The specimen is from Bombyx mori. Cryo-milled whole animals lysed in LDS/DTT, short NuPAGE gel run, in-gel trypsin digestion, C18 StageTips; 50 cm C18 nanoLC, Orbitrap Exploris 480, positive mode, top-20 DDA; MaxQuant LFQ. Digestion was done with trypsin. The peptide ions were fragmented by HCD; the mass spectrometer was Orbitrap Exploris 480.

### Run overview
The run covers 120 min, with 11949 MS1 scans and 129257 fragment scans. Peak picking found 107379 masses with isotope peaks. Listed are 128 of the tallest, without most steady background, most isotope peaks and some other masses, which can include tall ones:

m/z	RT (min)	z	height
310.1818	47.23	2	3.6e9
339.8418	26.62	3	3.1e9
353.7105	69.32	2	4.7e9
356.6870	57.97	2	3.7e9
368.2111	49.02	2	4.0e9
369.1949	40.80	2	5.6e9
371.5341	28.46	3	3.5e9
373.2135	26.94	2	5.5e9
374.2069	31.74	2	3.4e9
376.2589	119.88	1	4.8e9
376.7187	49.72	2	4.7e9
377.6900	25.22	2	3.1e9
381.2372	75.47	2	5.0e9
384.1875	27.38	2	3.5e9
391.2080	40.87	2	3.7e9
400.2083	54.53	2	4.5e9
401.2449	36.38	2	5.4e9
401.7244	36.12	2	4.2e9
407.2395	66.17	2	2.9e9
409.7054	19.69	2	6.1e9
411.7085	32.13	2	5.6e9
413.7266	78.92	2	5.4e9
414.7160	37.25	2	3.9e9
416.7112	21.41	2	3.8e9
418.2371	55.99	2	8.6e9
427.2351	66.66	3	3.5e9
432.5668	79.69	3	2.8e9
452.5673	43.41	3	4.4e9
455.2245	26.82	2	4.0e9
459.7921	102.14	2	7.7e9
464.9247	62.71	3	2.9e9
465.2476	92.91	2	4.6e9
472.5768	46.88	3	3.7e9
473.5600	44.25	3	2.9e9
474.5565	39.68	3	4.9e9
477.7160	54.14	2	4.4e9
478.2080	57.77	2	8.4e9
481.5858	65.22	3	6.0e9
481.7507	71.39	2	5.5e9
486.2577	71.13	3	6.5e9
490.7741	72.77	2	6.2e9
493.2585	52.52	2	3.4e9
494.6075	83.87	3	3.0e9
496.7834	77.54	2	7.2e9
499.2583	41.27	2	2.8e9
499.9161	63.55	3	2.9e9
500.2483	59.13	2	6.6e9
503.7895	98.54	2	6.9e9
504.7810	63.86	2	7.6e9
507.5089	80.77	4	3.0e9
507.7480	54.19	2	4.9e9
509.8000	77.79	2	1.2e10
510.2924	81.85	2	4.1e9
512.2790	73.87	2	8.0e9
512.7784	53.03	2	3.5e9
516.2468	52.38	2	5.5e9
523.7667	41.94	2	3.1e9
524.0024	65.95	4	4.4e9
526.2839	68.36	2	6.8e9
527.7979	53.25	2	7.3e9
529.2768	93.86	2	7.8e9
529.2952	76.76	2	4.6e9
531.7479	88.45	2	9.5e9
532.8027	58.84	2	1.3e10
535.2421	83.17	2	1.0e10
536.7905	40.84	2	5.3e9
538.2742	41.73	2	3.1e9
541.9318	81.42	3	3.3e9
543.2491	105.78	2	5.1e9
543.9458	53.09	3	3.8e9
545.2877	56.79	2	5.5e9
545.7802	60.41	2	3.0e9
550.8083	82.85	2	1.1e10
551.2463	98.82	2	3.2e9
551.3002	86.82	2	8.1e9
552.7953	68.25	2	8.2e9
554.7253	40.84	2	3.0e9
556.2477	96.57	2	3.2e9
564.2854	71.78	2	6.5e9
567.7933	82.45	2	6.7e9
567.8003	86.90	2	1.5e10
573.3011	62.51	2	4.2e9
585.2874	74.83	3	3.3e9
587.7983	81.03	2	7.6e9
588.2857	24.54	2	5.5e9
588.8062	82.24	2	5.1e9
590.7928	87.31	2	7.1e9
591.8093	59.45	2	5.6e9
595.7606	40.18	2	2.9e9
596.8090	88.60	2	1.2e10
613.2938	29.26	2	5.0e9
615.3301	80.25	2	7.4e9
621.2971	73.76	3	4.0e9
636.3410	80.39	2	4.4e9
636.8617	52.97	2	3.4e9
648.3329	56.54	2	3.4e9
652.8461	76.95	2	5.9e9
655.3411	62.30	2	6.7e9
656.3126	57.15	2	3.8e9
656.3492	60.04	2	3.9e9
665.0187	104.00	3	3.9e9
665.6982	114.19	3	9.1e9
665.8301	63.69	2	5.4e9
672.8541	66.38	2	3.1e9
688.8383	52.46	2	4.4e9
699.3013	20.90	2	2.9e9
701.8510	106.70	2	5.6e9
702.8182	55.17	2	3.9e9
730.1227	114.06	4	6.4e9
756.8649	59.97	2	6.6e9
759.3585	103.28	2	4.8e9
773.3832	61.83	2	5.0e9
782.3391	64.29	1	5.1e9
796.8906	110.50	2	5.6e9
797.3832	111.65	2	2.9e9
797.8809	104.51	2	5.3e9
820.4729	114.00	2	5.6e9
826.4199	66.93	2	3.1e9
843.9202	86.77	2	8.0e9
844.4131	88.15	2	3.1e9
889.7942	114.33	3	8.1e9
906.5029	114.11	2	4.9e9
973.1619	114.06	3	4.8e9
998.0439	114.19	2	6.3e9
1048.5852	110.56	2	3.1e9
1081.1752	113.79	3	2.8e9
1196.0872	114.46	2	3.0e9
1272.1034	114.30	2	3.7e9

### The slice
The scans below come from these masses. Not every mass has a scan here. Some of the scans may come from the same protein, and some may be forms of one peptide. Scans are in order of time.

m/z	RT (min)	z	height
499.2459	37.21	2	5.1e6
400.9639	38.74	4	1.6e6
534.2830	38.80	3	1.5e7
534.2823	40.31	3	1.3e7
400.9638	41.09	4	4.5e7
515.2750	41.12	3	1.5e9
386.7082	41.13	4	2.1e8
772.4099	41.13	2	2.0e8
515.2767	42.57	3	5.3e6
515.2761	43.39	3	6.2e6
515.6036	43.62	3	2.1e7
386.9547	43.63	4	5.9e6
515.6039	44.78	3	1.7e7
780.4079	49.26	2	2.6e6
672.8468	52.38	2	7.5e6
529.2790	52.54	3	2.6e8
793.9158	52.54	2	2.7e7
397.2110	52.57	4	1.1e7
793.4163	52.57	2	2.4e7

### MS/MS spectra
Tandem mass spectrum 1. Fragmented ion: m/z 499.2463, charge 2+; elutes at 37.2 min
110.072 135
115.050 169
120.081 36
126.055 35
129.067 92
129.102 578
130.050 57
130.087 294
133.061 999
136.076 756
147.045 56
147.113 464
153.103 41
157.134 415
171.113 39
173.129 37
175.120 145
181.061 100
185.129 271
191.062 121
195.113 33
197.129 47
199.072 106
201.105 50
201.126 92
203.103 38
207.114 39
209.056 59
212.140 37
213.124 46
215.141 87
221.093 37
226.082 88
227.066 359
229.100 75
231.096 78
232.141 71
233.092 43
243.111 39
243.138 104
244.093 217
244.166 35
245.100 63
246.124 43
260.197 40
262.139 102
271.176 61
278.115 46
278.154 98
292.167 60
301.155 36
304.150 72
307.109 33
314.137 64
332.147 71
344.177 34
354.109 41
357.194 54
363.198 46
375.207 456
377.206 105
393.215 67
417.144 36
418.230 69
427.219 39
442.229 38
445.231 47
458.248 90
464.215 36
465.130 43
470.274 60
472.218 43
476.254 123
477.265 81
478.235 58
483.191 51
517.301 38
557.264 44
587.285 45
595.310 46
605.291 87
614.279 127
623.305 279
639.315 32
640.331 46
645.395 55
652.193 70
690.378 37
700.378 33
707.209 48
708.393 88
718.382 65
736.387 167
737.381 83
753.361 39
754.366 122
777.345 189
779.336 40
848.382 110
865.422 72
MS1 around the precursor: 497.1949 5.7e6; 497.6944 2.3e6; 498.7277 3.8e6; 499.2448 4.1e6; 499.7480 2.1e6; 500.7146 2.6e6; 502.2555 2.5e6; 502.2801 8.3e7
Likeliest peptide: KYTTELEN, fairly confident, 95%
From: Vitellogenin (VG, Q27309)
Peaks accounted for: 115.050 is y(1)-H2O+, 133.061 is y(1)+, 136.076 is immonium Y, 244.093 is y(2)-H2O+, 292.167 is b(2)+, 314.137 is int TTE-H2O, 332.147 is int TTE, 375.207 is b(3)-H2O+, 393.215 is b(3)+, 445.231 is int TTEL, 476.254 is b(4)-H2O+, 595.310 is a(5)+, 605.291 is b(5)-H2O+, 623.305 is b(5)+, 708.393 is a(6)+, 718.382 is b(6)-H2O+, 736.387 is b(6)+, 865.422 is b(7)+

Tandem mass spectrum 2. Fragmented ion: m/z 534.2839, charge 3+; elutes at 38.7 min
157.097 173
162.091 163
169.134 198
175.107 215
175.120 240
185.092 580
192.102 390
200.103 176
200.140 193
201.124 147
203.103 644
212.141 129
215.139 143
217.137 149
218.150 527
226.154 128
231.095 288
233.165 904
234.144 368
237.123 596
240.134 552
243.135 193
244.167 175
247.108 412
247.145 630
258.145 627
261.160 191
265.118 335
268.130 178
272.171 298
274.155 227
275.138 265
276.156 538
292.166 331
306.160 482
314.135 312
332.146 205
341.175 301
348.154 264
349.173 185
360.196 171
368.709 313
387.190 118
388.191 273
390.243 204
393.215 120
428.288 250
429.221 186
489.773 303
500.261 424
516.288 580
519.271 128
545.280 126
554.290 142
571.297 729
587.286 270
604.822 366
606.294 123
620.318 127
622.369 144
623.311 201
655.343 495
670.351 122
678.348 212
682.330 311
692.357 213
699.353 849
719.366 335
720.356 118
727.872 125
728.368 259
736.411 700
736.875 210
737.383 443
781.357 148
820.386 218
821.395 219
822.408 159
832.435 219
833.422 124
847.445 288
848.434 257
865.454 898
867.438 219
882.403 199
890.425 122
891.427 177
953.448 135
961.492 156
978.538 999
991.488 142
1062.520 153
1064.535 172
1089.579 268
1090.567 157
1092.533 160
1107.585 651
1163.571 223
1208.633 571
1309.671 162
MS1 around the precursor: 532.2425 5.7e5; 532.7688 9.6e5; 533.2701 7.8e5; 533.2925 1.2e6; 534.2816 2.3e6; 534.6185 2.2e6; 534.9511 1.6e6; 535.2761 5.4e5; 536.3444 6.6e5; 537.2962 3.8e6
Against scan 1, this peptide measures about 603.35 Da heavier. Shared peaks include scan 1's b(2)+, b(3)+ and b(5)+. Moved by the same mass: scan 1's y(1)+ to 736.411 (y(6)+ here).
Likeliest peptide: KYTTELENH[Carbamidomethyl]PLAK, fairly confident, 90%
From: Vitellogenin (VG, Q27309)
Peaks accounted for: 200.140 is y(2)-H2O+, 201.124 is y(2)-NH3+, 218.150 is y(2)+, 274.155 is b(2)-H2O+, 275.138 is b(2)-NH3+, 292.166 is b(2)+, 314.135 is int TTE-H2O, 332.146 is int TTE, 360.196 is y(6)-NH3++, 368.709 is y(6)++, 393.215 is b(3)+, 428.288 is y(4)+, 489.773 is y(8)++, 519.271 is int NH[Carbamidomethyl]PL, 554.290 is y(9)++, 587.286 is b(9)++, 604.822 is y(10)++, 622.369 is y(5)+, 623.311 is b(5)+, 655.343 is y(11)++, 692.357 is b(11)++, 719.366 is b(6)-NH3+, 727.872 is b(12)++, 728.368 is y(12)-NH3++, 736.411 is y(6)+, 736.875 is y(12)++, 847.445 is y(7)-H2O+, 848.434 is y(7)-NH3+, 865.454 is y(7)+, 978.538 is y(8)+, 1089.579 is y(9)-H2O+, 1090.567 is y(9)-NH3+, 1107.585 is y(9)+, 1208.633 is y(10)+, 1309.671 is y(11)+

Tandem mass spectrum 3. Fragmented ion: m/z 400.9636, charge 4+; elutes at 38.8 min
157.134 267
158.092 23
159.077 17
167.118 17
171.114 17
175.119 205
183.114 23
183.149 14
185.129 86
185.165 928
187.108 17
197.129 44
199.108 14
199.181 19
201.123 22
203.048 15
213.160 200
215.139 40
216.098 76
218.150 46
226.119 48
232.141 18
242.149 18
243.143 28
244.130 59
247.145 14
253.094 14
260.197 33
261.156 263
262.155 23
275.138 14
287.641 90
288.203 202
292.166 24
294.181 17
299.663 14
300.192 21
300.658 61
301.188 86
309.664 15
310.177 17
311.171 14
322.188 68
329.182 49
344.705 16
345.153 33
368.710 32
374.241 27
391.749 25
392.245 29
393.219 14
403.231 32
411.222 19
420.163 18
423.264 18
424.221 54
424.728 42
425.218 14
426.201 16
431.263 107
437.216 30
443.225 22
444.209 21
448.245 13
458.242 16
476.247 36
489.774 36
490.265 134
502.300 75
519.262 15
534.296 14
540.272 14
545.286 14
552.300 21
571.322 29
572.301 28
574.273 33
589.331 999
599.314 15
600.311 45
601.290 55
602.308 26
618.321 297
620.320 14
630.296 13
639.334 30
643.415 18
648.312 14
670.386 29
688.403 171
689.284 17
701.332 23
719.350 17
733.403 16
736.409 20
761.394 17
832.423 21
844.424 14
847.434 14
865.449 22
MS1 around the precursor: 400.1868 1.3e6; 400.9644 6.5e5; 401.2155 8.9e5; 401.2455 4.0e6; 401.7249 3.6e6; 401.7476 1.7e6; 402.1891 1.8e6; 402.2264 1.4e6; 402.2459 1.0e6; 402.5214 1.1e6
Likeliest peptide: KYTTELENH[Carbamidomethyl]PLAK, doubtful, 35%; something else, leaning, 65%
From: Vitellogenin (VG, Q27309), if the peptide is right
Peaks accounted for: 201.123 is y(2)-NH3+, 218.150 is y(2)+, 275.138 is b(2)-NH3+, 292.166 is b(2)+, 368.710 is y(6)++, 393.219 is b(3)+, 424.221 is b(7)-H2O++, 476.247 is b(4)-H2O+, 489.774 is y(8)++, 545.286 is y(9)-H2O++, 719.350 is b(6)-NH3+, 736.409 is y(6)+, 847.434 is b(7)-H2O+, 865.449 is y(7)+

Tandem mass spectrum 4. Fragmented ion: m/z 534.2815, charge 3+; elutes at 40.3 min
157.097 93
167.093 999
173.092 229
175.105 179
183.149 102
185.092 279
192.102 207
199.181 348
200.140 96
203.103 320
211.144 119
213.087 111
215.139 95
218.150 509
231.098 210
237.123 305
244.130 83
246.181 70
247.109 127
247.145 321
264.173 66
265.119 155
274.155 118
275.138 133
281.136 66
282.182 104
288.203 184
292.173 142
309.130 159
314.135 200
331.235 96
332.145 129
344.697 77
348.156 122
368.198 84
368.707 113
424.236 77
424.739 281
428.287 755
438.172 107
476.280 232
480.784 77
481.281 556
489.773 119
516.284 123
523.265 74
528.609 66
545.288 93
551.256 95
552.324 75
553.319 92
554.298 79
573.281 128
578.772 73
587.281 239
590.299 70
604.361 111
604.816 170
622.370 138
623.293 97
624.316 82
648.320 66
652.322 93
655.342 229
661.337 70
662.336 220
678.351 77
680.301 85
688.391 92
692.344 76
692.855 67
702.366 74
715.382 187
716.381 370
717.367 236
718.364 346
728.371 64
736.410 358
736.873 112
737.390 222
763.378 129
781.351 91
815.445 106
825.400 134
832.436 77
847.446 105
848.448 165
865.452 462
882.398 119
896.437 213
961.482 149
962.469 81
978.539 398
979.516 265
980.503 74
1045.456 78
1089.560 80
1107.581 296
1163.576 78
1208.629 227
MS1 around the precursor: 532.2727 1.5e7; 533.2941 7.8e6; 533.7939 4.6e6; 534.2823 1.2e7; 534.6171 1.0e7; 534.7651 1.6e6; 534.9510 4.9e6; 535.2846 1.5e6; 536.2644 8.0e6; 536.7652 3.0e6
Same precursor as scan 2, but 2 min later. Recurring here: scan 2's y(8)+, y(8)++, y(9)+, y(9)++, y(10)+, y(10)++, y(11)++ and y(12)++.
Likeliest peptide: KYTTELENH[Carbamidomethyl]PLAK, fairly confident, 90%
From: Vitellogenin (VG, Q27309)
Peaks accounted for: 200.140 is y(2)-H2O+, 218.150 is y(2)+, 264.173 is a(2)+, 274.155 is b(2)-H2O+, 275.138 is b(2)-NH3+, 282.182 is int PLA, 314.135 is int TTE-H2O, 331.235 is y(3)+, 332.145 is int TTE, 368.707 is y(6)++, 428.287 is y(4)+, 438.172 is int ENH[Carbamidomethyl], 489.773 is y(8)++, 528.609 is p-NH3+++, 545.288 is y(9)-H2O++, 551.256 is int LENH[Carbamidomethyl], 554.298 is y(9)++, 578.772 is b(9)-NH3++, 587.281 is b(9)++, 604.816 is y(10)++, 622.370 is y(5)+, 655.342 is y(11)++, 692.344 is b(11)++, 736.410 is y(6)+, 736.873 is y(12)++, 847.446 is y(7)-H2O+, 865.452 is y(7)+, 978.539 is y(8)+, 1089.560 is y(9)-H2O+, 1107.581 is y(9)+, 1208.629 is y(10)+

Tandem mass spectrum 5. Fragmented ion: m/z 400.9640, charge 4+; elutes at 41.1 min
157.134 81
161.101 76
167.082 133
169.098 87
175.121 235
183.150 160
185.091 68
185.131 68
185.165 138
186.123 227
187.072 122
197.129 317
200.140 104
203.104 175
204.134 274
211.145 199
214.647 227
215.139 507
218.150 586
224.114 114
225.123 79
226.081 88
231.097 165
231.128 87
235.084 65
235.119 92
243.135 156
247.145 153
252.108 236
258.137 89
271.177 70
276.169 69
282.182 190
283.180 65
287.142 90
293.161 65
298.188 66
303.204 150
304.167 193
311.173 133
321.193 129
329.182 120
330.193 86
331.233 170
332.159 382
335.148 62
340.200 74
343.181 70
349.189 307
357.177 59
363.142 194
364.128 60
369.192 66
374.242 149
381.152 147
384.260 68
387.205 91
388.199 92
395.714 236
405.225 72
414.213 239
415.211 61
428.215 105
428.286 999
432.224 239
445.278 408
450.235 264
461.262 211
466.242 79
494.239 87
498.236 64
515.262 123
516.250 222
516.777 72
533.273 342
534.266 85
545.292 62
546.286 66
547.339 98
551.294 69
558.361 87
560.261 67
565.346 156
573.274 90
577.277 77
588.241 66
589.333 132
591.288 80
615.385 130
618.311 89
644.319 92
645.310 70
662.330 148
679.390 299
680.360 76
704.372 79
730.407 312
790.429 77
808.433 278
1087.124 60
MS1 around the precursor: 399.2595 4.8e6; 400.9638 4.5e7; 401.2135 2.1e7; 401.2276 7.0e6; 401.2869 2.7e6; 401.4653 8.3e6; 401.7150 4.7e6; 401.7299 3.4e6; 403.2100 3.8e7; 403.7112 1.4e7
Likeliest peptide: [Carbamidomethyl]-KYTTELENHPLAK, tentative, 50%; K[Carbamidomethyl]YTTELENHPLAK, tentative, 40%
From: Vitellogenin (VG, Q27309)
Peaks accounted for (first sequence): 186.123 is b(1)+, 200.140 is y(2)-H2O+, 214.647 is y(4)++, 218.150 is y(2)+, 282.182 is int PLA, 283.180 is y(5)++, 321.193 is a(2)+, 331.233 is y(3)+, 332.159 is b(2)-NH3+, 340.200 is y(6)++, 349.189 is b(2)+, 357.177 is int LEN, 363.142 is int ENH-H2O, 381.152 is int ENH, 388.199 is b(6)-H2O++, 395.714 is y(7)-H2O++, 428.286 is y(4)+, 432.224 is b(3)-H2O+, 450.235 is b(3)+, 461.262 is y(8)++, 494.239 is int LENH, 516.777 is y(9)-H2O++, 533.273 is b(4)-H2O+, 534.266 is b(4)-NH3+, 565.346 is y(5)+, 618.311 is y(11)-NH3++, 679.390 is y(6)+, 790.429 is y(7)-H2O+, 808.433 is y(7)+

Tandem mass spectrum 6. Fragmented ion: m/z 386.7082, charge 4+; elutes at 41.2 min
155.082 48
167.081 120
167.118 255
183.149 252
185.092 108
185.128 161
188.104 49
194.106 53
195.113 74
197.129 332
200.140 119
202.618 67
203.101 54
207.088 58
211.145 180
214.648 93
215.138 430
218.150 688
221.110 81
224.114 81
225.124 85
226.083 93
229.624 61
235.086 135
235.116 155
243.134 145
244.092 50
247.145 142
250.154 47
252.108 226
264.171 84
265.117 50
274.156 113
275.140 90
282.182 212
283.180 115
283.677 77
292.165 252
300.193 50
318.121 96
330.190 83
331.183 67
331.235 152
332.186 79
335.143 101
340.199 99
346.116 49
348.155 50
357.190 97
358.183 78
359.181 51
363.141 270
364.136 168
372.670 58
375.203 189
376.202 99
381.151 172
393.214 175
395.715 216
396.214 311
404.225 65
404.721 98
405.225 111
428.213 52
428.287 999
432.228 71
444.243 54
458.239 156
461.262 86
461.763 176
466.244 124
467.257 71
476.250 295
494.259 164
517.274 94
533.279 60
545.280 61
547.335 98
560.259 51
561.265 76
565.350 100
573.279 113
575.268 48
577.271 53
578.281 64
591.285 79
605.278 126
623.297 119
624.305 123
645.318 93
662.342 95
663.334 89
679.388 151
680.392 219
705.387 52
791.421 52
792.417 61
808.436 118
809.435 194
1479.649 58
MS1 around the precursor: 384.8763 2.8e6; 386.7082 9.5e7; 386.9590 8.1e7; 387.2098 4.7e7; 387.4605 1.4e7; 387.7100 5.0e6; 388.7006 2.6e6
Compared with scan 4, this peptide measures about 57.02 Da lighter. Recurring here: that scan's y(2)+, y(3)+ and y(4)+. Shifted by that mass, divided by the ion's charge: that scan's y(5)+ to 565.350, y(6)+ to 679.388, y(6)++ to 340.199, y(7)+ to 808.436, y(8)++ to 461.262.
Likeliest peptide: KYTTELENHPLAK, confident, 99%
From: Vitellogenin (VG, Q27309)
Peaks accounted for: 188.104 is b(3)-H2O++, 200.140 is y(2)-H2O+, 214.648 is y(4)++, 218.150 is y(2)+, 264.171 is a(2)+, 274.156 is b(2)-H2O+, 275.140 is b(2)-NH3+, 282.182 is int PLA, 283.180 is y(5)++, 292.165 is b(2)+, 331.235 is y(3)+, 340.199 is y(6)++, 363.141 is int ENH-H2O, 375.203 is b(3)-H2O+, 381.151 is int ENH, 393.214 is b(3)+, 395.715 is y(7)-H2O++, 404.721 is y(7)++, 428.287 is y(4)+, 461.262 is y(8)++, 476.250 is b(4)-H2O+, 494.259 is b(4)+, 517.274 is y(9)-NH3++, 565.350 is y(5)+, 623.297 is b(5)+, 679.388 is y(6)+, 808.436 is y(7)+

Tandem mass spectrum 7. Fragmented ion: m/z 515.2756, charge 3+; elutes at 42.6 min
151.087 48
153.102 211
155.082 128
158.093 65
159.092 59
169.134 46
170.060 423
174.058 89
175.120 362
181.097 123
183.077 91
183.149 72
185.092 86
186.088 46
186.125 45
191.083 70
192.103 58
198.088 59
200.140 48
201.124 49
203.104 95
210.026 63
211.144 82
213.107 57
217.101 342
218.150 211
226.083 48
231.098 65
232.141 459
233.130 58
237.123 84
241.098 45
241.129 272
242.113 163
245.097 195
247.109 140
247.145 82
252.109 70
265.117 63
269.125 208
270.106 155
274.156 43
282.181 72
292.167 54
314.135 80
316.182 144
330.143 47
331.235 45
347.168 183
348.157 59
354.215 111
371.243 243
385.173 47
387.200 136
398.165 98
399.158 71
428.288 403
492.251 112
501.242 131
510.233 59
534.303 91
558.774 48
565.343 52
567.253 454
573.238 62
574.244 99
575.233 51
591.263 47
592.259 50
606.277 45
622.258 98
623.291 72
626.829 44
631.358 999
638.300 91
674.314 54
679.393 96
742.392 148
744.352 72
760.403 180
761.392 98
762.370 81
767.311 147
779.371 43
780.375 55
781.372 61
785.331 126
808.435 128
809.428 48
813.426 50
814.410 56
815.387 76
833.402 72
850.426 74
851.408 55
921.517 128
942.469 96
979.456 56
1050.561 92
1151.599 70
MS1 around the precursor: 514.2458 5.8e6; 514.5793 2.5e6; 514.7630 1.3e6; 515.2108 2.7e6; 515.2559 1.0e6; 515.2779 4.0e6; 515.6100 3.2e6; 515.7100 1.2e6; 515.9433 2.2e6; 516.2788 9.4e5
Same neutral mass as scan 6, at another charge. Recurring here: scan 6's b(2)+, y(2)+, y(3)+, y(4)+, y(5)+, y(6)+ and y(7)+.
Likeliest peptide: KYTTELENHPLAK, fairly confident, 90%
From: Vitellogenin (VG, Q27309)
Peaks accounted for: 200.140 is y(2)-H2O+, 201.124 is y(2)-NH3+, 218.150 is y(2)+, 274.156 is b(2)-H2O+, 292.167 is b(2)+, 331.235 is y(3)+, 428.288 is y(4)+, 558.774 is b(9)++, 565.343 is y(5)+, 606.277 is b(5)-NH3+, 626.829 is y(11)++, 679.393 is y(6)+, 808.435 is y(7)+, 921.517 is y(8)+, 1050.561 is y(9)+, 1151.599 is y(10)+

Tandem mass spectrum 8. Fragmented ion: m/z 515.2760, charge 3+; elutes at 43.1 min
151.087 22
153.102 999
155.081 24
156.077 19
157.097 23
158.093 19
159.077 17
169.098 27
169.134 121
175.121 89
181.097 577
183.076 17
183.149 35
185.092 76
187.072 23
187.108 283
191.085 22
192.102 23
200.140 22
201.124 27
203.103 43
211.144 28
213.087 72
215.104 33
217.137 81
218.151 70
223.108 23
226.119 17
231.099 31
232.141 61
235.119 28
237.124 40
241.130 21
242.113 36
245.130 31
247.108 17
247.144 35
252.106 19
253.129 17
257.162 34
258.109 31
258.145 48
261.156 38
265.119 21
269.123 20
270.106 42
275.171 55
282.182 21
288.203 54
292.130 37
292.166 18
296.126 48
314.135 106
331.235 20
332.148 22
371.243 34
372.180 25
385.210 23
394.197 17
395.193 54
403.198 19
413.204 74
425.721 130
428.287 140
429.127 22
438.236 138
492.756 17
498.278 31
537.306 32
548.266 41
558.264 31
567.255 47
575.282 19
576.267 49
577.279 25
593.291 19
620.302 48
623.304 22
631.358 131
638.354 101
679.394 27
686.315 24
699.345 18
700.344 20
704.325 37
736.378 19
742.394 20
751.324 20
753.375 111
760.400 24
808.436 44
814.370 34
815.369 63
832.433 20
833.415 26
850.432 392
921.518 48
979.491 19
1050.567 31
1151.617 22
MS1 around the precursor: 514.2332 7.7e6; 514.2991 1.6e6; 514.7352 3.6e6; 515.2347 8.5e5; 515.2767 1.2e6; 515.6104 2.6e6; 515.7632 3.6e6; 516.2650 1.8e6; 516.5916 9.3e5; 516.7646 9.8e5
The same precursor as scan 7. The peaks in common include that scan's y(2)+, y(3)+, y(4)+, y(6)+, y(7)+, y(8)+, y(9)+ and y(10)+.
Likeliest peptide: KYTTELENHPLAK, fairly confident, 90%
From: Vitellogenin (VG, Q27309)
Peaks accounted for: 200.140 is y(2)-H2O+, 201.124 is y(2)-NH3+, 218.151 is y(2)+, 292.166 is b(2)+, 331.235 is y(3)+, 428.287 is y(4)+, 623.304 is b(5)+, 679.394 is y(6)+, 736.378 is b(6)+, 808.436 is y(7)+, 921.518 is y(8)+, 979.491 is b(8)+, 1050.567 is y(9)+, 1151.617 is y(10)+

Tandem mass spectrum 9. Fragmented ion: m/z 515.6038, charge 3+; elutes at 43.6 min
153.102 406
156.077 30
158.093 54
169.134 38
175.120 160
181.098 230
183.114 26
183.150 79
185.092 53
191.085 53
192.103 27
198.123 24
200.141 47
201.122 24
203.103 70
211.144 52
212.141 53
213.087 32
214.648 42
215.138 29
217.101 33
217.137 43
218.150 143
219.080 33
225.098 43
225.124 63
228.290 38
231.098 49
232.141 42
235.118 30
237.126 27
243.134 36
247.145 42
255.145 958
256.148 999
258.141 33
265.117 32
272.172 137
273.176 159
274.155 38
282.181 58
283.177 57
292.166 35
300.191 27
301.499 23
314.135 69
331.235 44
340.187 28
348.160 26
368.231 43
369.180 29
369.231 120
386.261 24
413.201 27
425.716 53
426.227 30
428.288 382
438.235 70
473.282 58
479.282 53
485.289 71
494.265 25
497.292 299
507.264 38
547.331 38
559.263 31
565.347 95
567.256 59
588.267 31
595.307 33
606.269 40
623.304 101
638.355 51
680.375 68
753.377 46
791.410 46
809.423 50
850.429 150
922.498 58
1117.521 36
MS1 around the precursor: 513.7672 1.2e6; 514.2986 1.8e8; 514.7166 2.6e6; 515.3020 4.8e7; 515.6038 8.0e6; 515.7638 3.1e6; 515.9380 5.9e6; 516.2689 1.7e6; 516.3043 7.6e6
Compared with scan 8, this peptide measures about 0.98 Da heavier. Shared peaks include scan 8's b(2)+, b(5)+, y(2)+, y(3)+ and y(4)+. Shifted by that mass: scan 8's y(6)+ to 680.375, y(7)+ to 809.423, y(8)+ to 922.498.
Likeliest peptide: KYTTELEN[Deamidated]HPLAK, confident, 99%
From: Vitellogenin (VG, Q27309)
Peaks accounted for: 200.141 is y(2)-H2O+, 201.122 is y(2)-NH3+, 214.648 is y(4)++, 218.150 is y(2)+, 274.155 is b(2)-H2O+, 283.177 is y(5)++, 292.166 is b(2)+, 331.235 is y(3)+, 428.288 is y(4)+, 494.265 is b(4)+, 559.263 is b(9)++, 565.347 is y(5)+, 595.307 is a(5)+, 623.304 is b(5)+, 680.375 is y(6)+, 791.410 is y(7)-H2O+, 809.423 is y(7)+, 922.498 is y(8)+, 1117.521 is b(9)+

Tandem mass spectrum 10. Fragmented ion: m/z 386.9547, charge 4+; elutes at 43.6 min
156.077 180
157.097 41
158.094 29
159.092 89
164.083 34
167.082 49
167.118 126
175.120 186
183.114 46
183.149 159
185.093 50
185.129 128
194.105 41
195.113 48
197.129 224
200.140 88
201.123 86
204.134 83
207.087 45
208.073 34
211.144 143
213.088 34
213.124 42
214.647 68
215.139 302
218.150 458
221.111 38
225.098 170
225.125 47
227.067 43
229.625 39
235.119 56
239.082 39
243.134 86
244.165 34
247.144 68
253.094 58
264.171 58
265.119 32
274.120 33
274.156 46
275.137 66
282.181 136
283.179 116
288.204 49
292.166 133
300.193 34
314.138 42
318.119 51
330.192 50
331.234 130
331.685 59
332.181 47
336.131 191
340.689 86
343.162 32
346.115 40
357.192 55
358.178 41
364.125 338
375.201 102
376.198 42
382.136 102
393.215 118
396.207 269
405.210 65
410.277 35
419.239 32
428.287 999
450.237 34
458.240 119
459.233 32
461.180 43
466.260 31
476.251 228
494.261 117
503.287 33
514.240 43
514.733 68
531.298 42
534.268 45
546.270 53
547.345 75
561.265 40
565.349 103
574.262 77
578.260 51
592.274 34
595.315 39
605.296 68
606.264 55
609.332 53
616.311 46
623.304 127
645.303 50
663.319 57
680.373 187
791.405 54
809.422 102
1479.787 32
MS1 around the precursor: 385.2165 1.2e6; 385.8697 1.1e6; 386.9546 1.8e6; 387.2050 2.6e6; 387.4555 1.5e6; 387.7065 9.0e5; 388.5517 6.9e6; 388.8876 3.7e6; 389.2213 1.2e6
Same neutral mass as scan 9, in a different charge state and at about the same time. Shared peaks include that scan's y(2)+, y(3)+, y(4)+, y(4)++, y(5)+, y(5)++, y(6)+ and y(7)+.
Likeliest peptide: KYTTELEN[Deamidated]HPLAK, confident, 99%
From: Vitellogenin (VG, Q27309)
Peaks accounted for: 183.149 is int PL-CO, 185.129 is int LA, 200.140 is y(2)-H2O+, 201.123 is y(2)-NH3+, 211.144 is int PL, 214.647 is y(4)++, 215.139 is int EL-CO, 218.150 is y(2)+, 225.098 is int N[Deamidated]H-CO, 225.125 is int EL-H2O, 235.119 is int HP, 243.134 is int EL, 253.094 is int N[Deamidated]H, 264.171 is a(2)+, 265.119 is int YT, 274.156 is b(2)-H2O+, 275.137 is b(2)-NH3+, 282.181 is int PLA, 283.179 is y(5)++, 292.166 is b(2)+, 331.234 is y(3)+, 332.181 is y(6)-NH3++, 340.689 is y(6)++, 364.125 is int EN[Deamidated]H-H2O, 375.201 is b(3)-H2O+, 382.136 is int EN[Deamidated]H, 393.215 is b(3)+, 396.207 is y(7)-H2O++, 405.210 is y(7)++, 410.277 is y(4)-H2O+, 419.239 is int HPLA, 428.287 is y(4)+, 476.251 is b(4)-H2O+, 494.261 is b(4)+, 565.349 is y(5)+, 605.296 is b(5)-H2O+, 623.304 is b(5)+, 680.373 is y(6)+, 791.405 is y(7)-H2O+, 809.422 is y(7)+

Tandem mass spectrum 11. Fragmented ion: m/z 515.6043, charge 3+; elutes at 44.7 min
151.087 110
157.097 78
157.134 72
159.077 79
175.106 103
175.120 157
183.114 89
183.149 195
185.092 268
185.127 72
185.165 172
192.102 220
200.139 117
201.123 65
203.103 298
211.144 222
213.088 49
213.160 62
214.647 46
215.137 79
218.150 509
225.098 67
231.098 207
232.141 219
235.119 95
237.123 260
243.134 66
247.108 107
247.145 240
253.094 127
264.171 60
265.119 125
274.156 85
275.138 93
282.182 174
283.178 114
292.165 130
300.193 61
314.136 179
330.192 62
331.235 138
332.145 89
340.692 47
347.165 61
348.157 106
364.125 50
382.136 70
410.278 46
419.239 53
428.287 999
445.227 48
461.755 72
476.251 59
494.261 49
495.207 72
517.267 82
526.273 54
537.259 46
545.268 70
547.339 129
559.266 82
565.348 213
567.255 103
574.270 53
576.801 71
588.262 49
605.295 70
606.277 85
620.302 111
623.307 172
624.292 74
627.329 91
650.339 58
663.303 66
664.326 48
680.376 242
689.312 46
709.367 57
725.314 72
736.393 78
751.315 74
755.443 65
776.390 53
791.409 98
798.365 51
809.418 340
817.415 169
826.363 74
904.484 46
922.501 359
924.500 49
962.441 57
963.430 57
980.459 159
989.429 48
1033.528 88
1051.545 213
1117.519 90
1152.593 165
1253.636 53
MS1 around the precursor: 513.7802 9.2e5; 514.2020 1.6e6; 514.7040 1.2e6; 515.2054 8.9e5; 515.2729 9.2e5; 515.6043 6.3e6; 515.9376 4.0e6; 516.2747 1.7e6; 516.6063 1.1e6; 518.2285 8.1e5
The same neutral mass as scan 10, at another charge. Shared peaks include scan 10's y(3)+, y(4)+, y(4)++, y(5)+, y(5)++, y(6)+, y(6)++ and y(7)+.
Likeliest peptide: KYTTELEN[Deamidated]HPLAK, confident, 99%
From: Vitellogenin (VG, Q27309)
Peaks accounted for: 157.134 is int LA-CO, 175.106 is int TT-CO, 183.149 is int PL-CO, 185.092 is int TT-H2O, 185.127 is int LA, 200.139 is y(2)-H2O+, 201.123 is y(2)-NH3+, 203.103 is int TT, 211.144 is int PL, 213.088 is int TE-H2O, 214.647 is y(4)++, 218.150 is y(2)+, 225.098 is int N[Deamidated]H-CO, 231.098 is int TE, 235.119 is int HP, 237.123 is int YT-CO, 243.134 is int EL, 247.108 is int YT-H2O, 253.094 is int N[Deamidated]H, 264.171 is a(2)+, 265.119 is int YT, 274.156 is b(2)-H2O+, 275.138 is b(2)-NH3+, 282.182 is int PLA, 283.178 is y(5)++, 292.165 is b(2)+, 314.136 is int TTE-H2O, 331.235 is y(3)+, 332.145 is int TTE, 340.692 is y(6)++, 364.125 is int EN[Deamidated]H-H2O, 382.136 is int EN[Deamidated]H, 410.278 is y(4)-H2O+, 419.239 is int HPLA, 428.287 is y(4)+, 445.227 is int TTEL, 461.755 is y(8)++, 476.251 is b(4)-H2O+, 494.261 is b(4)+, 495.207 is int YTTE, 517.267 is y(9)-H2O++, 526.273 is y(9)++, 559.266 is b(9)++, 565.348 is y(5)+, 576.801 is y(10)++, 605.295 is b(5)-H2O+, 606.277 is b(5)-NH3+, 623.307 is b(5)+, 627.329 is y(11)++, 664.326 is b(11)++, 680.376 is y(6)+, 736.393 is b(6)+, 791.409 is y(7)-H2O+, 809.418 is y(7)+, 904.484 is y(8)-H2O+, 922.501 is y(8)+, 962.441 is b(8)-H2O+, 963.430 is b(8)-NH3+, 980.459 is b(8)+, 1033.528 is y(9)-H2O+, 1051.545 is y(9)+, 1117.519 is b(9)+, 1152.593 is y(10)+, 1253.636 is y(11)+

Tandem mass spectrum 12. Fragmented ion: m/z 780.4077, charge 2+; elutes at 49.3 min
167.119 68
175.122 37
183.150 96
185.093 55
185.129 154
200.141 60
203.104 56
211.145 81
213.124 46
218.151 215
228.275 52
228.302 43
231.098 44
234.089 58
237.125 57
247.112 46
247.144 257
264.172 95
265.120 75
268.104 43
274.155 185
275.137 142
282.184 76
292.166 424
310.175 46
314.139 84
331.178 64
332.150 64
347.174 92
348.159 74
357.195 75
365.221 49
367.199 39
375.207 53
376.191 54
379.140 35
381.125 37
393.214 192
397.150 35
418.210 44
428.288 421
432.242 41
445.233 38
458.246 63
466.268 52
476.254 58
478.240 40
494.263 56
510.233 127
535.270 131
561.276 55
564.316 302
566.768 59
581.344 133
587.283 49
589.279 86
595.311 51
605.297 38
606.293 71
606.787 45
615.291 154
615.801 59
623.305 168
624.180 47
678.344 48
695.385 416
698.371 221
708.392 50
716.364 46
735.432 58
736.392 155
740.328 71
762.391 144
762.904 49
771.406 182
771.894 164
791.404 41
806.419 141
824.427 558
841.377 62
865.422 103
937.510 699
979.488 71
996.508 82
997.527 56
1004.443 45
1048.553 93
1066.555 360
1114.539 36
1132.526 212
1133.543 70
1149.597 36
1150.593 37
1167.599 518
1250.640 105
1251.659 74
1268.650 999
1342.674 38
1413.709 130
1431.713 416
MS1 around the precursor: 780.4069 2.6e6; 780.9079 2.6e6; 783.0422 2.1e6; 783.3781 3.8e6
Against scan 8, this peptide measures about 15.99 Da heavier. Shared peaks include scan 8's b(2)+, b(5)+, b(6)+, b(8)+, y(2)+ and y(4)+. Shifted by that mass: that scan's y(6)+ to 695.385, y(7)+ to 824.427, y(8)+ to 937.510, y(9)+ to 1066.555, y(10)+ to 1167.599.
Likeliest peptide: KYTTELENH[Oxidation]PLAK, fairly confident, 90%
From: Vitellogenin (VG, Q27309)
Peaks accounted for: 183.150 is int PL-CO, 185.093 is int TT-H2O, 185.129 is int LA, 200.141 is y(2)-H2O+, 203.104 is int TT, 211.145 is int PL, 218.151 is y(2)+, 231.098 is int TE, 237.125 is int YT-CO, 264.172 is a(2)+, 265.120 is int YT, 268.104 is int NH[Oxidation], 274.155 is b(2)-H2O+, 275.137 is b(2)-NH3+, 282.184 is int PLA, 292.166 is b(2)+, 365.221 is a(3)+, 375.207 is b(3)-H2O+, 376.191 is b(3)-NH3+, 379.140 is int ENH[Oxidation]-H2O, 393.214 is b(3)+, 397.150 is int ENH[Oxidation], 428.288 is y(4)+, 445.233 is int TTEL, 466.268 is a(4)+, 476.254 is b(4)-H2O+, 478.240 is int NH[Oxidation]PL, 494.263 is b(4)+, 510.233 is int LENH[Oxidation], 564.316 is y(5)-NH3+, 566.768 is b(9)++, 581.344 is y(5)+, 595.311 is a(5)+, 605.297 is b(5)-H2O+, 606.293 is b(10)-H2O++, 606.787 is b(10)-NH3++, 615.291 is b(10)++, 623.305 is b(5)+, 695.385 is y(6)+, 708.392 is a(6)+, 716.364 is y(12)++, 736.392 is b(6)+, 771.406 is p-H2O++, 771.894 is p-NH3++, 806.419 is y(7)-H2O+, 824.427 is y(7)+, 865.422 is b(7)+, 937.510 is y(8)+, 979.488 is b(8)+, 1048.553 is y(9)-H2O+, 1066.555 is y(9)+, 1132.526 is b(9)+, 1149.597 is y(10)-H2O+, 1150.593 is y(10)-H2O+ iso1, 1167.599 is y(10)+, 1250.640 is y(11)-H2O+, 1268.650 is y(11)+, 1342.674 is b(11)+, 1413.709 is b(12)+, 1431.713 is y(12)+

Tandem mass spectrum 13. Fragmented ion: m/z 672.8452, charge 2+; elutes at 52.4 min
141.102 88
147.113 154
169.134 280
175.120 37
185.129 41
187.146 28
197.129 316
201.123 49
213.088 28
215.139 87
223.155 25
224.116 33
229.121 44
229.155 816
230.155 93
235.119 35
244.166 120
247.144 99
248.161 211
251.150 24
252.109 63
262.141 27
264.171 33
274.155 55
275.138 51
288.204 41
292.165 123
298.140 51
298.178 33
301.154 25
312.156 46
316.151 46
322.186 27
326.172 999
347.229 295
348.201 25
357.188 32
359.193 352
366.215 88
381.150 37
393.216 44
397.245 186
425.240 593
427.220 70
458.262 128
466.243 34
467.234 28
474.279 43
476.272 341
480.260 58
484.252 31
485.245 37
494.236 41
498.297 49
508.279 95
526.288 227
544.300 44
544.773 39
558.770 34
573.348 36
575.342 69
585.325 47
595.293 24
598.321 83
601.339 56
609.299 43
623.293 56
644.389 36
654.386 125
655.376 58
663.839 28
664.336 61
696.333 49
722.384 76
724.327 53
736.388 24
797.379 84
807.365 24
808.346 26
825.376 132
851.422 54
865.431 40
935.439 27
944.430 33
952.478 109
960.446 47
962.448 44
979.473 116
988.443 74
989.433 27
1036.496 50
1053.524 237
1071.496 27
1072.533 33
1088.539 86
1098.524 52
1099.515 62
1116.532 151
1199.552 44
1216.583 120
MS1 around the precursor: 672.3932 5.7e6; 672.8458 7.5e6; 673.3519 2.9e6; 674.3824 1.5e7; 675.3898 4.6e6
Compared with scan 6, this peptide measures about 199.13 Da lighter. Recurring here: that scan's b(2)+ and b(3)+. Moved by the same mass: scan 6's y(4)+ to 229.155 (y(2)+ here), y(5)+ to 366.215 (y(3)+ here), y(6)+ to 480.260 (y(4)+ here), y(7)+ to 609.299 (y(5)+ here).
Likeliest peptide: KYTTELENHPL, confident, 99%
From: Vitellogenin (VG, Q27309)
Peaks accounted for: 229.155 is y(2)+, 264.171 is a(2)+, 274.155 is b(2)-H2O+, 275.138 is b(2)-NH3+, 292.165 is b(2)+, 312.156 is b(5)++, 348.201 is y(3)-H2O+, 366.215 is y(3)+, 381.150 is int ENH, 393.216 is b(3)+, 480.260 is y(4)+, 494.236 is int LENH, 558.770 is b(9)++, 609.299 is y(5)+, 663.839 is p-H2O++, 664.336 is p-NH3++, 722.384 is y(6)+, 736.388 is b(6)+, 851.422 is y(7)+, 865.431 is b(7)+, 935.439 is y(8)-NH3+, 952.478 is y(8)+, 962.448 is b(8)-NH3+, 979.473 is b(8)+, 1036.496 is y(9)-NH3+, 1053.524 is y(9)+, 1088.539 is a(9)+, 1098.524 is b(9)-H2O+, 1099.515 is b(9)-NH3+, 1116.532 is b(9)+, 1199.552 is y(10)-NH3+, 1216.583 is y(10)+

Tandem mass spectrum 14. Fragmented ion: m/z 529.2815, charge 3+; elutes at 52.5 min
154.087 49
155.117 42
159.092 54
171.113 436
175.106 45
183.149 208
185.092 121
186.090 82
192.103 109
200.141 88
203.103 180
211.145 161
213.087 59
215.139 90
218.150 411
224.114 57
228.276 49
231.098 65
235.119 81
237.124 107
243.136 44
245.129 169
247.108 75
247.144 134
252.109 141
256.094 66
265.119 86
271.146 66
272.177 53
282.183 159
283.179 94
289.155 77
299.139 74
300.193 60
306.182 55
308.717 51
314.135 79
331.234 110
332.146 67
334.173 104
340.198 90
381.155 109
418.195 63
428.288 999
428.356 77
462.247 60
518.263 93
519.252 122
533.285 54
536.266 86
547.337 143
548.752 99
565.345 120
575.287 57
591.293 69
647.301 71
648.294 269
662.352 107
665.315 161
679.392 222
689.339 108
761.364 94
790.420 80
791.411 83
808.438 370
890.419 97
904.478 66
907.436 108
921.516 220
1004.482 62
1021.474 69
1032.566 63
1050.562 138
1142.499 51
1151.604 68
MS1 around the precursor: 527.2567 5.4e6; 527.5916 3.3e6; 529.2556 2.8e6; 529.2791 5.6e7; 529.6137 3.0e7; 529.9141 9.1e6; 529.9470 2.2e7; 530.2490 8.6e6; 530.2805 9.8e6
Compared with scan 4, the neutral mass is about 15.00 Da lighter. The peaks in common include scan 4's y(2)+, y(3)+ and y(4)+.
Likeliest peptide: [Acetyl]-KYTTELENHPLAK, fairly confident, 90%
From: Vitellogenin (VG, Q27309)
Peaks accounted for: 171.113 is b(1)+, 175.106 is int TT-CO, 183.149 is int PL-CO, 185.092 is int TT-H2O, 200.141 is y(2)-H2O+, 203.103 is int TT, 211.145 is int PL, 213.087 is int TE-H2O, 215.139 is int EL-CO, 218.150 is y(2)+, 224.114 is int NH-CO, 231.098 is int TE, 235.119 is int HP, 237.124 is int YT-CO, 243.136 is int EL, 247.108 is int YT-H2O, 252.109 is int NH, 265.119 is int YT, 282.183 is int PLA, 283.179 is y(5)++, 306.182 is a(2)+, 314.135 is int TTE-H2O, 331.234 is y(3)+, 332.146 is int TTE, 334.173 is b(2)+, 340.198 is y(6)++, 418.195 is b(3)-NH3+, 428.288 is y(4)+, 462.247 is int NHPL, 518.263 is b(4)-H2O+, 519.252 is b(4)-NH3+, 536.266 is b(4)+, 565.345 is y(5)+, 647.301 is b(5)-H2O+, 648.294 is b(5)-NH3+, 665.315 is b(5)+, 679.392 is y(6)+, 761.364 is b(6)-NH3+, 790.420 is y(7)-H2O+, 791.411 is y(7)-NH3+, 808.438 is y(7)+, 890.419 is b(7)-NH3+, 904.478 is y(8)-NH3+, 907.436 is b(7)+, 921.516 is y(8)+, 1021.474 is b(8)+, 1050.562 is y(9)+, 1151.604 is y(10)+

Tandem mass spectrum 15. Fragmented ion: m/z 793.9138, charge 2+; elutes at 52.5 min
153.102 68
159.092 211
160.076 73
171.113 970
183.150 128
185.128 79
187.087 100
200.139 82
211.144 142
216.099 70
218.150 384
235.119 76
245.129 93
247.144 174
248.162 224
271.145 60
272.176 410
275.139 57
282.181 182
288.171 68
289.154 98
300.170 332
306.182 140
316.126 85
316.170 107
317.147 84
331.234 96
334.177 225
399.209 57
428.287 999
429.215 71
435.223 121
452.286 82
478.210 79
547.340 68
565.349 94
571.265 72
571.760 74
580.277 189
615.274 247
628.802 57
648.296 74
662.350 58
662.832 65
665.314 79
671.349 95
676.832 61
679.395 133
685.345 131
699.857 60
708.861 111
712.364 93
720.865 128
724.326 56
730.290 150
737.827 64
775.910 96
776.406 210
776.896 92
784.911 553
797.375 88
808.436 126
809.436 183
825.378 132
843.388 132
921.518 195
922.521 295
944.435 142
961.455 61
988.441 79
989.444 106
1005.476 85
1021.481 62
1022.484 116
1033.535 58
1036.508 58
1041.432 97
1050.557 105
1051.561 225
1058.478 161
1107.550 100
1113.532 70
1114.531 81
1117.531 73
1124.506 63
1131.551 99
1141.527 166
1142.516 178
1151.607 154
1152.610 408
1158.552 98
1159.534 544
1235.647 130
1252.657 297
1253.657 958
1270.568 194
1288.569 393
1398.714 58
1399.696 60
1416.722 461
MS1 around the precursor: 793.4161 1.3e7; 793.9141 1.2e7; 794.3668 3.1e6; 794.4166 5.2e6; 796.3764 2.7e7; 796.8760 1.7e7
Compared with scan 4, the neutral mass is about 14.01 Da lighter. The peaks in common include that scan's y(2)+, y(3)+ and y(4)+. Moved by the same mass, divided by the ion's charge: that scan's b(9)++ to 580.277, b(11)++ to 685.345.
Likeliest peptide: [Carbamyl]-KYTTELENHPLAK, leaning, 65%; something else, doubtful, 35%
From: Vitellogenin (VG, Q27309), if the peptide is right
Peaks accounted for: 200.139 is y(2)-H2O+, 218.150 is y(2)+, 282.181 is int PLA, 331.234 is y(3)+, 428.287 is y(4)+, 565.349 is y(5)+, 571.265 is b(9)-H2O++, 571.760 is b(9)-NH3++, 580.277 is b(9)++, 628.802 is b(10)++, 648.296 is b(5)-H2O+, 676.832 is b(11)-NH3++, 679.395 is y(6)+, 685.345 is b(11)++, 699.857 is y(12)-NH3++, 720.865 is b(12)++, 784.911 is p-H2O++, 808.436 is y(7)+, 921.518 is y(8)+, 1022.484 is b(8)+, 1033.535 is y(9)-NH3+, 1050.557 is y(9)+, 1131.551 is a(9)+, 1141.527 is b(9)-H2O+, 1142.516 is b(9)-NH3+, 1151.607 is y(10)+, 1159.534 is b(9)+, 1235.647 is y(11)-NH3+, 1252.657 is y(11)+, 1398.714 is y(12)-NH3+

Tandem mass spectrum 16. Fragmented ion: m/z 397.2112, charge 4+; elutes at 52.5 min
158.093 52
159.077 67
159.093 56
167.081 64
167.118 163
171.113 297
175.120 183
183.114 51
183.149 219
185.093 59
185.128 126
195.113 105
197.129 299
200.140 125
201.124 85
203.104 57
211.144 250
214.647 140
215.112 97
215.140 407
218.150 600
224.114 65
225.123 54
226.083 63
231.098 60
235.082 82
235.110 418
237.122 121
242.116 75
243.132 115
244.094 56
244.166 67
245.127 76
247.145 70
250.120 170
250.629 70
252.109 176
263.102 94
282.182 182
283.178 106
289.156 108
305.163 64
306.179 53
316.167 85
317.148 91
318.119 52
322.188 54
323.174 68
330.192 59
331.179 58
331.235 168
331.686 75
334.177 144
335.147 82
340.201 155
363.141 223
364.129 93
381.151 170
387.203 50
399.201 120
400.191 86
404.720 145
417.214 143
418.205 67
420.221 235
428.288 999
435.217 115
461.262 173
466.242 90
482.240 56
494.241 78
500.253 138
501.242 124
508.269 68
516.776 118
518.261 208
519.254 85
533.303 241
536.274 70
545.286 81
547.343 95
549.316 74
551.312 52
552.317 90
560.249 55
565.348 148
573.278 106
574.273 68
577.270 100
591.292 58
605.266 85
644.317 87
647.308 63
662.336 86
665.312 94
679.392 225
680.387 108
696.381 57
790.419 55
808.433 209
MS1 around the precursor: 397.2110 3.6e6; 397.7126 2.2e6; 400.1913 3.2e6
Same neutral mass as scan 14, at another charge and at about the same time. Recurring here: scan 14's y(2)+, y(3)+, y(4)+, y(5)+, y(5)++, y(6)+, y(6)++ and y(7)+.
Likeliest peptide: [Acetyl]-KYTTELENHPLAK, fairly confident, 90%
From: Vitellogenin (VG, Q27309)
Peaks accounted for: 159.077 is b(2)-NH3++, 171.113 is b(1)+, 200.140 is y(2)-H2O+, 201.124 is y(2)-NH3+, 214.647 is y(4)++, 218.150 is y(2)+, 282.182 is int PLA, 283.178 is y(5)++, 306.179 is a(2)+, 316.167 is b(2)-H2O+, 317.148 is b(2)-NH3+, 331.235 is y(3)+, 331.686 is y(6)-NH3++, 334.177 is b(2)+, 340.201 is y(6)++, 363.141 is int ENH-H2O, 381.151 is int ENH, 404.720 is y(7)++, 417.214 is b(3)-H2O+, 428.288 is y(4)+, 461.262 is y(8)++, 516.776 is y(9)-H2O++, 518.261 is b(4)-H2O+, 536.274 is b(4)+, 565.348 is y(5)+, 647.308 is b(5)-H2O+, 665.312 is b(5)+, 679.392 is y(6)+, 790.419 is y(7)-H2O+, 808.433 is y(7)+

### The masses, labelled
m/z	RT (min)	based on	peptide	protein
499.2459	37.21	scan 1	KYTTELEN	VG
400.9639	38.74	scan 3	KYTTELENH[Carbamidomethyl]PLAK (only a guess)	VG, if the peptide is right
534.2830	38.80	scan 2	KYTTELENH[Carbamidomethyl]PLAK	VG
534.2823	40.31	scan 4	KYTTELENH[Carbamidomethyl]PLAK	VG
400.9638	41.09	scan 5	[Carbamidomethyl]-KYTTELENHPLAK (site uncertain)	VG
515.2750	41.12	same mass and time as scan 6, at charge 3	KYTTELENHPLAK	VG
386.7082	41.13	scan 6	KYTTELENHPLAK	VG
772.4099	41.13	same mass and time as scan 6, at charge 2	KYTTELENHPLAK	VG
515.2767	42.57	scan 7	KYTTELENHPLAK	VG
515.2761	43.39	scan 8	KYTTELENHPLAK	VG
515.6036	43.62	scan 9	KYTTELEN[Deamidated]HPLAK	VG
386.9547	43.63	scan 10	KYTTELEN[Deamidated]HPLAK	VG
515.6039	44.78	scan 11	KYTTELEN[Deamidated]HPLAK	VG
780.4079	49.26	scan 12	KYTTELENH[Oxidation]PLAK	VG
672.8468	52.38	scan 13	KYTTELENHPL	VG
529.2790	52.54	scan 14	[Acetyl]-KYTTELENHPLAK	VG
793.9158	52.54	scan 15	[Carbamyl]-KYTTELENHPLAK (uncertain)	VG, if the peptide is right
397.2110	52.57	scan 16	[Acetyl]-KYTTELENHPLAK	VG
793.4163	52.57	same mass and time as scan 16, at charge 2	[Acetyl]-KYTTELENHPLAK	VG

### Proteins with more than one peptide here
- Scans 1, 2, 4, 5, 6, 7, 8, 9, 10, 11, 12, 13, 14 and 16: 3 peptides of Vitellogenin (VG, Q27309). These scans cover residues 1301-1313 of its 1782 residues. Scans 3 and 15 may belong here too.